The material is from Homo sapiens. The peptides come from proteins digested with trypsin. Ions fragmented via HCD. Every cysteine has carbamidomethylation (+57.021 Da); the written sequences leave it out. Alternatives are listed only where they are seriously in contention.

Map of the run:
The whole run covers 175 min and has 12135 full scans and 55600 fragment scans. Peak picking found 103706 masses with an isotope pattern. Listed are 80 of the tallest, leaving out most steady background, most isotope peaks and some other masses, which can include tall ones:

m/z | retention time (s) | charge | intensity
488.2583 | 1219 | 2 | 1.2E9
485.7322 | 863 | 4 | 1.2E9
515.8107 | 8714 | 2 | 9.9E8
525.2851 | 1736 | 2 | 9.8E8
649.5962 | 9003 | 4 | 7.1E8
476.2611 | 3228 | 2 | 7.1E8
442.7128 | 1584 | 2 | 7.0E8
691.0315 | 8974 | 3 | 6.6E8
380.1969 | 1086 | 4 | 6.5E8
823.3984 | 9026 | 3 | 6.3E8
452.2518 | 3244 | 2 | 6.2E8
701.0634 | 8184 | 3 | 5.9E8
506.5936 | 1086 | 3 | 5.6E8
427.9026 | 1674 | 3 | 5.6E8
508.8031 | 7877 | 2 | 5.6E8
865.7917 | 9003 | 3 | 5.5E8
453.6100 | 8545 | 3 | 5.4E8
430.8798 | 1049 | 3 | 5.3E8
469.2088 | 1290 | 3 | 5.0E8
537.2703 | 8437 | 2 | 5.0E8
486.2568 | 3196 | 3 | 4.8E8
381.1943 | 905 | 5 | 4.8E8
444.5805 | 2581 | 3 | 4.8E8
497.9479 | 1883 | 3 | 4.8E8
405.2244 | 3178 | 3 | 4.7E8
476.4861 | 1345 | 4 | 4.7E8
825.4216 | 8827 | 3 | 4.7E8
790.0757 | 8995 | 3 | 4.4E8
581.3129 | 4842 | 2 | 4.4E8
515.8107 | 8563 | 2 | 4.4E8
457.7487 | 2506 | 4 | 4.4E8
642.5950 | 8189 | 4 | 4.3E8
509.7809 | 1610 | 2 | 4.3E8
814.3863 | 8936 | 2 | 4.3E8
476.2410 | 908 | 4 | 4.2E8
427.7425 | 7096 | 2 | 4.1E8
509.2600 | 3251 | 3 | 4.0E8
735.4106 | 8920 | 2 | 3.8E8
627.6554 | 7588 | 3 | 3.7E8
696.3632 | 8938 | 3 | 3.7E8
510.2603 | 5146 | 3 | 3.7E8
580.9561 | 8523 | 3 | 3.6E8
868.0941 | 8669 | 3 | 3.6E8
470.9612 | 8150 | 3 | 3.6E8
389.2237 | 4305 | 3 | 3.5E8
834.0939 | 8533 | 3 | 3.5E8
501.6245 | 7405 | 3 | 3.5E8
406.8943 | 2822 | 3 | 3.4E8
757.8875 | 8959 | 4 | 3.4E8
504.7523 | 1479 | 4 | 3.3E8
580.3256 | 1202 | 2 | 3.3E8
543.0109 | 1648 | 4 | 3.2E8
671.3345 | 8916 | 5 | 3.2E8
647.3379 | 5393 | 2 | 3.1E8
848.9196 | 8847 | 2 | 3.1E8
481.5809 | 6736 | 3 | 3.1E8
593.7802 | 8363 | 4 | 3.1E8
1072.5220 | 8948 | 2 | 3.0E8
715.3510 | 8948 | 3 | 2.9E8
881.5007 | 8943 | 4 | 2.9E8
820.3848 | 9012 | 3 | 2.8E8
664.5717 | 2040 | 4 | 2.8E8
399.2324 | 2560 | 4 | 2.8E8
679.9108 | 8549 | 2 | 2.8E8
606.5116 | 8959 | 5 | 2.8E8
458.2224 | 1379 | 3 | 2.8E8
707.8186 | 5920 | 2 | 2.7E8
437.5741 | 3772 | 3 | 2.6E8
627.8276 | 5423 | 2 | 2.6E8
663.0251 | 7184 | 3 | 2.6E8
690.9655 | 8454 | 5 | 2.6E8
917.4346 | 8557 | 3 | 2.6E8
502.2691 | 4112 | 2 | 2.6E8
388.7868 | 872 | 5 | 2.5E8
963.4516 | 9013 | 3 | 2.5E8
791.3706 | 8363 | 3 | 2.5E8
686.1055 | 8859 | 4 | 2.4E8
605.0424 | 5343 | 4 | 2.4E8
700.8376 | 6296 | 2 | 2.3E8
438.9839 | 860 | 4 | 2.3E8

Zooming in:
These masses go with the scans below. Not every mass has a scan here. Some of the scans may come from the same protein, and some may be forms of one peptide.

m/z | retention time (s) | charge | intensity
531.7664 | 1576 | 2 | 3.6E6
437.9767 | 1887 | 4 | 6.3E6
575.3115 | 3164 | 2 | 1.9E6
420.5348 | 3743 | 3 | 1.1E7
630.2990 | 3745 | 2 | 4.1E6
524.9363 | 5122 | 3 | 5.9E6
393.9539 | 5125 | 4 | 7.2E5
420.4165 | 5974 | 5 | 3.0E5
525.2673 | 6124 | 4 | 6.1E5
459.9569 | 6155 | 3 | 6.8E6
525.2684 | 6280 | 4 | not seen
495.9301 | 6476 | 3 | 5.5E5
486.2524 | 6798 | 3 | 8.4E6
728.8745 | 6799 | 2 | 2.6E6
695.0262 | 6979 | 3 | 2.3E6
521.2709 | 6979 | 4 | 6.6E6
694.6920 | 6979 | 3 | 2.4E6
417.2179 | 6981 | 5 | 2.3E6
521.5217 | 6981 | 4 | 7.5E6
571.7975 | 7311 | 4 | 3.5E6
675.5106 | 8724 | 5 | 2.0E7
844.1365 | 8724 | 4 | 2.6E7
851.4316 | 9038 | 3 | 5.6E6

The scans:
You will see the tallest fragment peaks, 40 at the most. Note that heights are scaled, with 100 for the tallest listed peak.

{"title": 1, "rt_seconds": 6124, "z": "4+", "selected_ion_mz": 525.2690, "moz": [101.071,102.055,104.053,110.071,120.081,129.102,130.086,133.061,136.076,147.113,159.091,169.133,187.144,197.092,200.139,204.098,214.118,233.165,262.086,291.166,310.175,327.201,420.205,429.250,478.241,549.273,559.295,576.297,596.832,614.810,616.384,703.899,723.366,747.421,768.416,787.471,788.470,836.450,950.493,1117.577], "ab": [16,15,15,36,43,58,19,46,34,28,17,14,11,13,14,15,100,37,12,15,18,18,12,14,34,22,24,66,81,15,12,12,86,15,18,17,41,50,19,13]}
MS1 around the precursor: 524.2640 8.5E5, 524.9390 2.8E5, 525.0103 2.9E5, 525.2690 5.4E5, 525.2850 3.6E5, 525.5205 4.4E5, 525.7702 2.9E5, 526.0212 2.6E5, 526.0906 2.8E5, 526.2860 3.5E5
What each peak is: imm. E at 102.055 | imm. M at 104.053 | imm. H at 110.071 | y1-H2O at 129.102 | y1-NH3 at 130.086 | imm. Y at 136.076 | y1 at 147.113 | b2 at 262.086 | y2 at 310.175 | y9^2 at 596.832 | y11^2 at 703.899 | y12^2 at 768.416
Match: M[Oxidation]NIGMETLPHERLLHYK
Assignment confidence: fairly high

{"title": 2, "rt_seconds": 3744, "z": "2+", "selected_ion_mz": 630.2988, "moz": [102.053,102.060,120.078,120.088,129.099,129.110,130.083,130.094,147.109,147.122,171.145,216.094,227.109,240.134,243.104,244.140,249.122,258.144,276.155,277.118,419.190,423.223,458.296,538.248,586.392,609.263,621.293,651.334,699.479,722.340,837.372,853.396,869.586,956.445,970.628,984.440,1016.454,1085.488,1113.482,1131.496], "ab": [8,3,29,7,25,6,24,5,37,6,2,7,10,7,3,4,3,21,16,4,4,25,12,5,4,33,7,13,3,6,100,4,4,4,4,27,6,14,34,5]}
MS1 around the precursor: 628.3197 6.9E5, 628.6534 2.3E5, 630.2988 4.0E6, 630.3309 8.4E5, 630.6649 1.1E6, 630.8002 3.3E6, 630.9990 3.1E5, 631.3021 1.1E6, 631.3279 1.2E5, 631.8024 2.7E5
What each peak is: b2 at 244.140 | internal FE-CO at 249.122 | y2-H2O at 258.144 | y2 at 276.155 | internal FE at 277.118 | b7^2 at 419.190 | y3 at 423.223 | y4 at 538.248 | b5 at 609.263 | precursor-H2O^2 at 621.293 | y5 at 651.334 | b6 at 722.340 | b7 at 837.372 | y7 at 853.396 | a8 at 956.445 | b8 at 984.440 | y8 at 1016.454 | a9 at 1085.488 | b9 at 1113.482
Match: SRYSDLDFEK
Assignment confidence: high

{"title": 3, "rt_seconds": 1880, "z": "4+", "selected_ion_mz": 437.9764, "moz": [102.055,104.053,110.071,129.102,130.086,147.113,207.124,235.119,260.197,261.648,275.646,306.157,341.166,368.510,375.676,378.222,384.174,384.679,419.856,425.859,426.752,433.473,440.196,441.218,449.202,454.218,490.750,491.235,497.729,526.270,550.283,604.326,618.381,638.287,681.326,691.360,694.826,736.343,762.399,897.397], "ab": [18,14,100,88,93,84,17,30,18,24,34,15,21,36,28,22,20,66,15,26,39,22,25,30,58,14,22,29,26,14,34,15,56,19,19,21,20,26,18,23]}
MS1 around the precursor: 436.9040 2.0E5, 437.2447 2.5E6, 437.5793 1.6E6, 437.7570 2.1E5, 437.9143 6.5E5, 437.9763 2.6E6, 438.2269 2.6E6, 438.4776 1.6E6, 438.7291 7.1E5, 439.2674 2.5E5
What each peak is: imm. E at 102.055 | imm. M at 104.053 | imm. H at 110.071 | y1-H2O at 129.102 | y1-NH3 at 130.086 | y1 at 147.113 | internal PH-CO at 207.124 | internal PH at 235.119 | y2 at 260.197 | b5^2 at 275.646 | b6^2 at 341.166 | b7-H2O^2 at 375.676 | y7^2 at 378.222 | b7^2 at 384.679 | b12^3 at 425.859 | y8^2 at 426.752 | precursor-H2O^4 at 433.473 | b8-H2O^2 at 440.196 | b8^2 at 449.202 | b9^2 at 497.729 | y10-NH3^2 at 526.270 | b5 at 550.283 | y6 at 618.381 | b12^2 at 638.287 | b6 at 681.326 | b13^2 at 694.826 | b14-H2O^2 at 736.343 | b8 at 897.397
Match: HRAGQMSEPHSGLTLK
Assignment confidence: high

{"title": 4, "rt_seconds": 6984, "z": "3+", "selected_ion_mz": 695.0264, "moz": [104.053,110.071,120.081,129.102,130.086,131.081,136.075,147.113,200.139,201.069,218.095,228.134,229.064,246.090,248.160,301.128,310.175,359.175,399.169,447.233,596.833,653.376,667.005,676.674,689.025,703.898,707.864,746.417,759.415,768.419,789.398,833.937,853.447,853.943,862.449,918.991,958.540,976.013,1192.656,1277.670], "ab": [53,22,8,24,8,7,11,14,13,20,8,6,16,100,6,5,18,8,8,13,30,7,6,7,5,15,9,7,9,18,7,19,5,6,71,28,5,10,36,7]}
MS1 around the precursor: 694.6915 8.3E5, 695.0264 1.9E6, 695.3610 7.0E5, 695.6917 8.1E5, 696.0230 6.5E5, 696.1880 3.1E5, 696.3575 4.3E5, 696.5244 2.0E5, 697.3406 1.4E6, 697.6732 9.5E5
What each peak is: imm. M at 104.053 | imm. H at 110.071 | y1-H2O at 129.102 | y1-NH3 at 130.086 | imm. Y at 136.075 | y1 at 147.113 | internal NI-CO at 200.139 | a2 at 218.095 | internal NI at 228.134 | b2-NH3 at 229.064 | b2 at 246.090 | internal HY at 301.128 | y2 at 310.175 | b3 at 359.175 | b4-NH3 at 399.169 | y3 at 447.233 | y9^2 at 596.833 | y10^2 at 653.376 | y11^2 at 703.898 | y12-H2O^2 at 759.415 | y12^2 at 768.419 | y13^2 at 833.937 | y14-H2O^2 at 853.447 | y14-NH3^2 at 853.943 | y14^2 at 862.449 | y15^2 at 918.991 | y7 at 958.540 | y16^2 at 976.013 | y9 at 1192.656
Match: MNIGMETLPHERLLHYK selected as M+1
Assignment confidence: high

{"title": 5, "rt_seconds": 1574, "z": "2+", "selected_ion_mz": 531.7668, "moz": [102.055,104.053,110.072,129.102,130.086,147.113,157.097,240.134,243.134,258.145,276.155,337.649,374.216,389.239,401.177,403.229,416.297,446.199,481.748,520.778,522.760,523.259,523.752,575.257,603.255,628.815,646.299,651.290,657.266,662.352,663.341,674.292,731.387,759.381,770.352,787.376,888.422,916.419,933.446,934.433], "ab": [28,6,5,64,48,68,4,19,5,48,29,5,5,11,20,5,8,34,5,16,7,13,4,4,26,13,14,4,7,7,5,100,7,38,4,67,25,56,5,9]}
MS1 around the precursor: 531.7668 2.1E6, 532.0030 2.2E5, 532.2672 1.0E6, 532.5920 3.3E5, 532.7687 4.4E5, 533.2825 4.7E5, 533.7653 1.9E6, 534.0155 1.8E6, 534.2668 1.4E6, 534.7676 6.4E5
What each peak is: imm. E at 102.055 | imm. M at 104.053 | y1-H2O at 129.102 | y1-NH3 at 130.086 | y1 at 147.113 | internal LE at 243.134 | y2-H2O at 258.145 | y2 at 276.155 | b6^2 at 337.649 | y3 at 389.239 | b3 at 401.177 | precursor-H2O^2 at 522.760 | a5 at 575.257 | b5 at 603.255 | a6 at 646.299 | b6-NH3 at 657.266 | y6 at 662.352 | b6 at 674.292 | a7 at 759.381 | b7-NH3 at 770.352 | b7 at 787.376 | a8 at 888.422 | b8 at 916.419
Match: REDMAALEK
Assignment confidence: high

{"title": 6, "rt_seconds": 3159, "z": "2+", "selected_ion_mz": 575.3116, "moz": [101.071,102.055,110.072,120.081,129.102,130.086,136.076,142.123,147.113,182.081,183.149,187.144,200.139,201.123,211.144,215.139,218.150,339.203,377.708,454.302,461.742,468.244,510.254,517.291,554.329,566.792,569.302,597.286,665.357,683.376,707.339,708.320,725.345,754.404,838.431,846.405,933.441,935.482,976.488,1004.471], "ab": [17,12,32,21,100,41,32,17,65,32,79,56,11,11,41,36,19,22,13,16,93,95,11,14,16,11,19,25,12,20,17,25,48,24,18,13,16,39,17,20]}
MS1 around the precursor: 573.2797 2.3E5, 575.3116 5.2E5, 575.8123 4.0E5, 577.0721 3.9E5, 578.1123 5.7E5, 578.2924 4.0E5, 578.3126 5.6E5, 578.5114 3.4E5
What each peak is: imm. Q at 101.071 | imm. E at 102.055 | imm. Y at 136.076 | y1 at 182.081 | a2 at 187.144 | b2 at 215.139 | internal PIQ at 339.203 | y8^2 at 468.244 | y4 at 510.254 | internal PIQSK at 554.329 | precursor-NH3^2 at 566.792 | y5 at 597.286 | internal PIQSKE at 683.376 | y6-H2O at 707.339 | y6-NH3 at 708.320 | y6 at 725.345 | y7 at 838.431 | y8 at 935.482
Match: ITPIQSKEAY
Assignment confidence: high

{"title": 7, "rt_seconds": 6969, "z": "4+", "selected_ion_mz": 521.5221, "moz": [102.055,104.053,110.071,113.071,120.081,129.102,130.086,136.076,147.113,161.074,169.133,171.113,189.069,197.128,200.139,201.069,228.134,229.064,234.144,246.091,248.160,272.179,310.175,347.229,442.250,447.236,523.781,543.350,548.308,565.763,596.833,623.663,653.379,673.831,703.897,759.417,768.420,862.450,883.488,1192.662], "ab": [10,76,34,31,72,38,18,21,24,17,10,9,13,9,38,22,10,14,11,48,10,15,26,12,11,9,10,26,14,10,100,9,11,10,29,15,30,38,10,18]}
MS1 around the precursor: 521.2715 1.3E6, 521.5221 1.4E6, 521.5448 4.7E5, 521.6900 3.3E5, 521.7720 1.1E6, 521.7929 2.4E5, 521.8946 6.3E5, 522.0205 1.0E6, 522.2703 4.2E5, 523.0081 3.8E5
What each peak is: imm. E at 102.055 | imm. M at 104.053 | imm. H at 110.071 | y1-H2O at 129.102 | y1-NH3 at 130.086 | imm. Y at 136.076 | y1 at 147.113 | internal GM-CO at 161.074 | internal IG at 171.113 | internal GM at 189.069 | internal NI-CO at 200.139 | internal NI at 228.134 | b2-NH3 at 229.064 | b2 at 246.091 | y2 at 310.175 | y3 at 447.236 | y8^2 at 548.308 | y9^2 at 596.833 | y10^2 at 653.379 | y11^2 at 703.897 | y12-H2O^2 at 759.417 | y12^2 at 768.420 | y14^2 at 862.450 | y9 at 1192.662
Match: MNIGMETLPHERLLHYK selected as M+1
Assignment confidence: high

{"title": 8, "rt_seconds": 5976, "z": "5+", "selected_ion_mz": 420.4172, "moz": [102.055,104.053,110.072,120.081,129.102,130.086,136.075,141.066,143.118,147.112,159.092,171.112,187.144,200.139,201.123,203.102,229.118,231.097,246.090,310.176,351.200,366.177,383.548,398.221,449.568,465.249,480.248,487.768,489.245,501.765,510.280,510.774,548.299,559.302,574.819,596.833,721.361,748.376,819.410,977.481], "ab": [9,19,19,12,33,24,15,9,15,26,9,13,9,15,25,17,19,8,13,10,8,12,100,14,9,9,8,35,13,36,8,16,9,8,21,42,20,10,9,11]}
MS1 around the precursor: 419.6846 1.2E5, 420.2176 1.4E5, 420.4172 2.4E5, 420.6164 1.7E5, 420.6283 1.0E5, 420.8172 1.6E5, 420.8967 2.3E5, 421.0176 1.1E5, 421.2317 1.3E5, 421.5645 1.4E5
Same neutral mass as scan 1, in a different charge state, but 2 min earlier. A modification may sit on another residue here, which would move the fragments between the two sites. Shared peaks include that scan's y1, y2 and y9^2.
What each peak is: imm. E at 102.055 | imm. M at 104.053 | imm. H at 110.072 | y1-H2O at 129.102 | y1-NH3 at 130.086 | imm. Y at 136.075 | y1 at 147.112 | b2 at 246.090 | y2 at 310.176 | y9^3 at 398.221 | y9^2 at 596.833
Match: MNIGM[Oxidation]ETLPHERLLHYK
Assignment confidence: fairly high

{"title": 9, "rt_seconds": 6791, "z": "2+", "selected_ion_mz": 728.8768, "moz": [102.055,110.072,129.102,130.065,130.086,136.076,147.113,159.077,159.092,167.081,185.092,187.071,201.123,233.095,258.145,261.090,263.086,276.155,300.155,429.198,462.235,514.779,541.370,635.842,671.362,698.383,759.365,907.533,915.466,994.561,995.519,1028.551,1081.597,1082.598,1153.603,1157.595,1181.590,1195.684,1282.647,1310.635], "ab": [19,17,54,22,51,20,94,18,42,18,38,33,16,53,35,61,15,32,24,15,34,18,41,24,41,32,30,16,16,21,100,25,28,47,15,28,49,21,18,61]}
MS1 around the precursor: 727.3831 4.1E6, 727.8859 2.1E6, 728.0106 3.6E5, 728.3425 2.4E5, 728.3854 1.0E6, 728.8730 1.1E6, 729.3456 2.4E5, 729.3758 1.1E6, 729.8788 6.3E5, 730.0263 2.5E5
What each peak is: imm. E at 102.055 | y1-H2O at 129.102 | y1-NH3 at 130.086 | y1 at 147.113 | a2 at 159.077 | imm. W at 159.092 | b2 at 187.071 | y2-H2O at 258.145 | y2 at 276.155 | b3 at 300.155 | b4 at 429.198 | y3 at 462.235 | y8^2 at 514.779 | y10^2 at 635.842 | y11^2 at 671.362 | b6 at 698.383 | y6 at 759.365 | y7 at 915.466 | b9 at 995.519 | y8 at 1028.551 | a10 at 1153.603 | y9 at 1157.595 | b10 at 1181.590 | a11 at 1282.647 | b11 at 1310.635
Match: DALELRPAEWEK
Assignment confidence: high

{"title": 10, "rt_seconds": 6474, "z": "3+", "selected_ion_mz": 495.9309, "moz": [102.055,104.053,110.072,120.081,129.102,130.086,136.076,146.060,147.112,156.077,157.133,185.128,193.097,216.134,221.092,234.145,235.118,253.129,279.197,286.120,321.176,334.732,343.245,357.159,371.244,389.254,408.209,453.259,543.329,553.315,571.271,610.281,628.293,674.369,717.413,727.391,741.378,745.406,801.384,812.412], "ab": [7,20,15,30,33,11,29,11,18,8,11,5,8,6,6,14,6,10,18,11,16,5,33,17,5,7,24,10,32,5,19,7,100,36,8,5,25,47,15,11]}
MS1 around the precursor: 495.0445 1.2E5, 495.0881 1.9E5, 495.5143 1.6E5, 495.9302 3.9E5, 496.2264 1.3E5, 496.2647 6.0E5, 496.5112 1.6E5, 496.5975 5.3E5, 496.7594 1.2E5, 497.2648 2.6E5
What each peak is: imm. M at 104.053 | imm. F at 120.081 | y1-H2O at 129.102 | y1-NH3 at 130.086 | imm. Y at 136.076 | y1 at 147.112 | internal AI-CO at 157.133 | internal AI at 185.128 | internal GY-CO at 193.097 | y2-H2O at 216.134 | internal GY at 221.092 | y2 at 234.145 | internal PGM at 286.120 | y3 at 321.176 | internal PGMA at 357.159 | b3-H2O at 371.244 | b3 at 389.254 | y4 at 408.209 | b5 at 543.329 | y5 at 571.271 | y6-H2O at 610.281 | y6 at 628.293 | b6 at 674.369 | a7 at 717.413 | b7-H2O at 727.391 | y7 at 741.378 | b7 at 745.406 | y8 at 812.412
Match: KFLPGMAIGYSSSK
Assignment confidence: high

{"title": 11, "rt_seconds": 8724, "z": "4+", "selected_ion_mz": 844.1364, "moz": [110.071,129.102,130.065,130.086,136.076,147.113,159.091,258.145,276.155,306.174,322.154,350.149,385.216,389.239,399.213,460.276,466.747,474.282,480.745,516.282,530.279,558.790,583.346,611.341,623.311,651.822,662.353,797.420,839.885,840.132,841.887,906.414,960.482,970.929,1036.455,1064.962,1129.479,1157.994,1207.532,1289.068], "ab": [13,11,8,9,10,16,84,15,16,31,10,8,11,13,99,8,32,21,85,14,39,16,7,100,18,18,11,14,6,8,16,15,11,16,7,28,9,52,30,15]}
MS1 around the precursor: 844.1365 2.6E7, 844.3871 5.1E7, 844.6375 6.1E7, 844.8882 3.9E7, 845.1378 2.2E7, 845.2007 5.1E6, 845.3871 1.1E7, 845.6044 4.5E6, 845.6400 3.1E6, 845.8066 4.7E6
Relative to scan 5, this peptide measures about 2311.00 Da heavier. Recurring here: that scan's y1, y2, y3 and y6.
What each peak is: imm. H at 110.071 | y1-H2O at 129.102 | y1-NH3 at 130.086 | imm. Y at 136.076 | y1 at 147.113 | imm. W at 159.091 | y2-H2O at 258.145 | y2 at 276.155 | b5^2 at 306.174 | internal WY-CO at 322.154 | internal WY at 350.149 | y3 at 389.239 | b6^2 at 399.213 | y4 at 460.276 | b4 at 474.282 | b7^2 at 480.745 | b8^2 at 530.279 | b9^2 at 558.790 | a5 at 583.346 | b5 at 611.341 | b10^2 at 623.311 | b11^2 at 651.822 | y6 at 662.353 | b6 at 797.420 | precursor-NH3^4 at 839.885 | precursor-NH3^4 iso1 at 840.132 | y15^2 at 841.887 | y8 at 906.414 | b7 at 960.482 | y17^2 at 970.929 | y18^2 at 1036.455 | y19^2 at 1064.962 | y20^2 at 1129.479 | y21^2 at 1157.994 | y22^2 at 1207.532 | y23^2 at 1289.068
Match: RAFVHWYVGEGMEEGEFSEAREDMAALEK
Assignment confidence: high

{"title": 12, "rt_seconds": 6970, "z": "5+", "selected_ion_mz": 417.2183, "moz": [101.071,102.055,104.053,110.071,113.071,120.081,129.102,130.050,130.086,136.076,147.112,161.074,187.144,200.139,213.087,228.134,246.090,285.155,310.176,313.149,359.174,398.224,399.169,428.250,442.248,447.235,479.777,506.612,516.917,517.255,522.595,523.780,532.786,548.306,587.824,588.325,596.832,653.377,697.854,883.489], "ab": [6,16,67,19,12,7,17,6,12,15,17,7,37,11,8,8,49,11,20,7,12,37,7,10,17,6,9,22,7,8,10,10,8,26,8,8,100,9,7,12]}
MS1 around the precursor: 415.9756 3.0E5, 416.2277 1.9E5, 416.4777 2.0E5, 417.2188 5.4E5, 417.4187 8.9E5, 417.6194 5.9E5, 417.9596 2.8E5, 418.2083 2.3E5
Against scan 1, this peptide measures about 15.99 Da lighter. Shared peaks include that scan's y1, y2 and y9^2. Shifted by that mass: scan 1's b2 to 246.090.
What each peak is: imm. E at 102.055 | imm. M at 104.053 | imm. H at 110.071 | y1-H2O at 129.102 | y1-NH3 at 130.086 | imm. Y at 136.076 | y1 at 147.112 | internal NI-CO at 200.139 | internal NI at 228.134 | b2 at 246.090 | internal NIG at 285.155 | y2 at 310.176 | b3 at 359.174 | y9^3 at 398.224 | b4-NH3 at 399.169 | y3 at 447.235 | y7^2 at 479.777 | y8^2 at 548.306 | y9-H2O^2 at 587.824 | y9-NH3^2 at 588.325 | y9^2 at 596.832 | y10^2 at 653.377
Match: MNIGMETLPHERLLHYK
Assignment confidence: high

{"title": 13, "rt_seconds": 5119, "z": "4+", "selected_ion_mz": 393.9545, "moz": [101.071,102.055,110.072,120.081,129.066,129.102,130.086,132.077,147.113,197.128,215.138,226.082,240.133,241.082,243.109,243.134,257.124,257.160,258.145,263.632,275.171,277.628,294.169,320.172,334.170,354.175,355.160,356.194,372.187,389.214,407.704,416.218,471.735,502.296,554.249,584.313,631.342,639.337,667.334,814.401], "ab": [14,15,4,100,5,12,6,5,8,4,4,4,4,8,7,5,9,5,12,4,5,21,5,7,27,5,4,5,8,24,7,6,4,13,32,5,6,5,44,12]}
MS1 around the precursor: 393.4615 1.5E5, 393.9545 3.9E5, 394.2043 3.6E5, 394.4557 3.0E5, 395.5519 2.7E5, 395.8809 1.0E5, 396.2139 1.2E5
What each peak is: imm. Q at 101.071 | imm. E at 102.055 | imm. H at 110.072 | imm. F at 120.081 | y1-H2O at 129.102 | y1-NH3 at 130.086 | y1 at 147.113 | internal EL-CO at 215.138 | internal NQ at 243.109 | internal EL at 243.134 | y2-H2O at 257.160 | y2-NH3 at 258.145 | y2 at 275.171 | b4^2 at 277.628 | b2 at 294.169 | b5^2 at 334.170 | internal LNQ at 356.194 | y3-NH3 at 372.187 | y3 at 389.214 | b6^2 at 407.704 | b7^2 at 471.735 | y4 at 502.296 | b4 at 554.249 | y5 at 631.342 | a5 at 639.337 | b5 at 667.334 | b6 at 814.401
Match: RHMELFQELNQK
Assignment confidence: high

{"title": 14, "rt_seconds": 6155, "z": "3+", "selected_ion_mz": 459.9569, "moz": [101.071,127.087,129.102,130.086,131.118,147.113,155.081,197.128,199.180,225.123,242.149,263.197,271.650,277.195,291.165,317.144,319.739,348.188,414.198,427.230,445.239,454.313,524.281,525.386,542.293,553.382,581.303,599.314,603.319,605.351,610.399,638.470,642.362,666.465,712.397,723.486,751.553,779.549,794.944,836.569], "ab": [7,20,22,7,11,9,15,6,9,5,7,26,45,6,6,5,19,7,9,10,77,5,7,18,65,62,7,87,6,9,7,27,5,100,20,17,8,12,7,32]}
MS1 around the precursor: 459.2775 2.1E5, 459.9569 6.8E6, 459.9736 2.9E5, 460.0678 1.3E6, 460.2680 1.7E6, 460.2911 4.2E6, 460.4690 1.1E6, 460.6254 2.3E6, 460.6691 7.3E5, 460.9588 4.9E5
What each peak is: internal GP-CO at 127.087 | y1-H2O at 129.102 | y1-NH3 at 130.086 | y1 at 147.113 | internal GP at 155.081 | a2 at 199.180 | y6^2 at 271.650 | b5^2 at 277.195 | y3 at 291.165 | y4 at 348.188 | y5-H2O at 427.230 | y5 at 445.239 | b4 at 454.313 | y6-H2O at 524.281 | a5 at 525.386 | y6 at 542.293 | b5 at 553.382 | y7-H2O at 581.303 | y7 at 599.314 | a6 at 638.470 | b6 at 666.465 | y8 at 712.397 | a7 at 751.553 | b7 at 779.549 | b8 at 836.569
Match: LLRAVILGPPGSGK
Assignment confidence: high

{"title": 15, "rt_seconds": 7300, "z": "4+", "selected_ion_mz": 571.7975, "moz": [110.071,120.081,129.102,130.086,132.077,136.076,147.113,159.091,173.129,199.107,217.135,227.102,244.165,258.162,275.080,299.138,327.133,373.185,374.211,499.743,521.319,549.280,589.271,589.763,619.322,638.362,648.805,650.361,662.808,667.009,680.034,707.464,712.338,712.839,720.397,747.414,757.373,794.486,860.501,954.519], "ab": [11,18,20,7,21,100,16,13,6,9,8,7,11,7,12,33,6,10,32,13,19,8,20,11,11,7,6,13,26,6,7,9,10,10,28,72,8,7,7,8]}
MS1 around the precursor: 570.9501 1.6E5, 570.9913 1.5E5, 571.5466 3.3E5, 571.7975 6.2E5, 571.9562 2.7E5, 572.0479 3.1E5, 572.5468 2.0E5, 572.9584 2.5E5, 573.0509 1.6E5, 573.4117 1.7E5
What each peak is: imm. H at 110.071 | imm. F at 120.081 | y1-H2O at 129.102 | y1-NH3 at 130.086 | imm. Y at 136.076 | y1 at 147.113 | internal PE-CO at 199.107 | internal PE at 227.102 | a2 at 299.138 | b2 at 327.133 | y6^2 at 374.211 | y4 at 521.319 | b10^2 at 589.271 | y5 at 650.361 | b11^2 at 662.808 | b12^2 at 712.338 | b12^2 iso1 at 712.839 | y6 at 747.414 | y7 at 860.501
Match: YYNSDVHRAAFVLPEFARK selected as M+1
Assignment confidence: fairly high

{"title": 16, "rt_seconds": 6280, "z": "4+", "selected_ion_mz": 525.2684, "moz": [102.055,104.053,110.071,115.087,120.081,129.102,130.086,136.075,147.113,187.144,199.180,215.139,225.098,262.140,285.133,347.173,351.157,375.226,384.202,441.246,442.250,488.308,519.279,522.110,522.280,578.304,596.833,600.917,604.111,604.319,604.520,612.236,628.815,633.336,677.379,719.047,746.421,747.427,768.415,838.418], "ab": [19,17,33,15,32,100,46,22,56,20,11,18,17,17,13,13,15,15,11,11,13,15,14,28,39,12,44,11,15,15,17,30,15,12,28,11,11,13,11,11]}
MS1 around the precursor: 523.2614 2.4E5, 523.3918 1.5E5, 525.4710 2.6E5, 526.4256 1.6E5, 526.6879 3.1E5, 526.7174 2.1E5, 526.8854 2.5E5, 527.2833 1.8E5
What each peak is: imm. E at 102.055 | imm. M at 104.053 | imm. H at 110.071 | y1-H2O at 129.102 | y1-NH3 at 130.086 | imm. Y at 136.075 | y1 at 147.113 | a3 at 347.173 | y9^2 at 596.833 | y12^2 at 768.415
Match: M[Oxidation]NIGMETLPHERLLHYK
Assignment confidence: very low
Other candidates: MNIGM[Oxidation]ETLPHERLLHYK, very low
These differ only in where the modification sits.

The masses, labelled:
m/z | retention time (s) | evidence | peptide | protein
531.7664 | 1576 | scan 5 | REDMAALEK | TUBA1A (or a close relative)
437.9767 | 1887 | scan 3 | HRAGQMSEPHSGLTLK | ADGRB3
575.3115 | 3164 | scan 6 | ITPIQSKEAY | AK4
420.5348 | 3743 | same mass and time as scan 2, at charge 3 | SRYSDLDFEK | ADGRB3
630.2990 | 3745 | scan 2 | SRYSDLDFEK | ADGRB3
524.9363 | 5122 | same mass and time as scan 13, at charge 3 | RHMELFQELNQK | ADGRB3
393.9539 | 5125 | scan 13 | RHMELFQELNQK | ADGRB3
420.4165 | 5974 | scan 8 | MNIGM[Oxidation]ETLPHERLLHYK | ADGRB3
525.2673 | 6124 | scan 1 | M[Oxidation]NIGMETLPHERLLHYK | ADGRB3
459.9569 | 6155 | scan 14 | LLRAVILGPPGSGK | AK4
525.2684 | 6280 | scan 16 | M[Oxidation]NIGMETLPHERLLHYK (only a guess) | ADGRB3, if the peptide is right
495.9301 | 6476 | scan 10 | KFLPGMAIGYSSSK | SRM
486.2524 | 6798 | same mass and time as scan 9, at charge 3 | DALELRPAEWEK | ADGRB3
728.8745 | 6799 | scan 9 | DALELRPAEWEK | ADGRB3
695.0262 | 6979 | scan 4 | MNIGMETLPHERLLHYK selected as M+1 | ADGRB3
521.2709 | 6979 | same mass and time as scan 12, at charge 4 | MNIGMETLPHERLLHYK | ADGRB3
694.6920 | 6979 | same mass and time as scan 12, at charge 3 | MNIGMETLPHERLLHYK | ADGRB3
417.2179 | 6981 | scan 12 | MNIGMETLPHERLLHYK | ADGRB3
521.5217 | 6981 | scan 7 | MNIGMETLPHERLLHYK selected as M+1 | ADGRB3
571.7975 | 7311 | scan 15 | YYNSDVHRAAFVLPEFARK selected as M+1 | SRM
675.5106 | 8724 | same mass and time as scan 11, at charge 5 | RAFVHWYVGEGMEEGEFSEAREDMAALEK | TUBA1A (or a close relative)
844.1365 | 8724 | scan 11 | RAFVHWYVGEGMEEGEFSEAREDMAALEK | TUBA1A (or a close relative)
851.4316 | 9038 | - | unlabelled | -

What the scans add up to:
- Scans 1, 2, 3, 4, 7, 8, 9, 12 and 13: 5 peptides of Adhesion G protein-coupled receptor B3 (ADGRB3, O60242). These scans cover residues 1060-1075, 1328-1344, 1417-1426, 1433-1444 and 1494-1505 of its 1522 residues. Scan 16 may belong here too.
- Scans 5 and 11: 2 peptides of Tubulin alpha-1A chain (TUBA1A, Q71U36). These scans cover residues 402-430 of its 451 residues. Each could also come from a close relative.
- Scans 6 and 14: 2 peptides of Adenylate kinase 4, mitochondrial (AK4, P27144). These scans cover residues 5-18 and 214-223 of its 223 residues.
- Scans 10 and 15: 2 peptides of Spermidine synthase (SRM, P19623). These scans cover residues 135-148 and 278-296 of its 302 residues.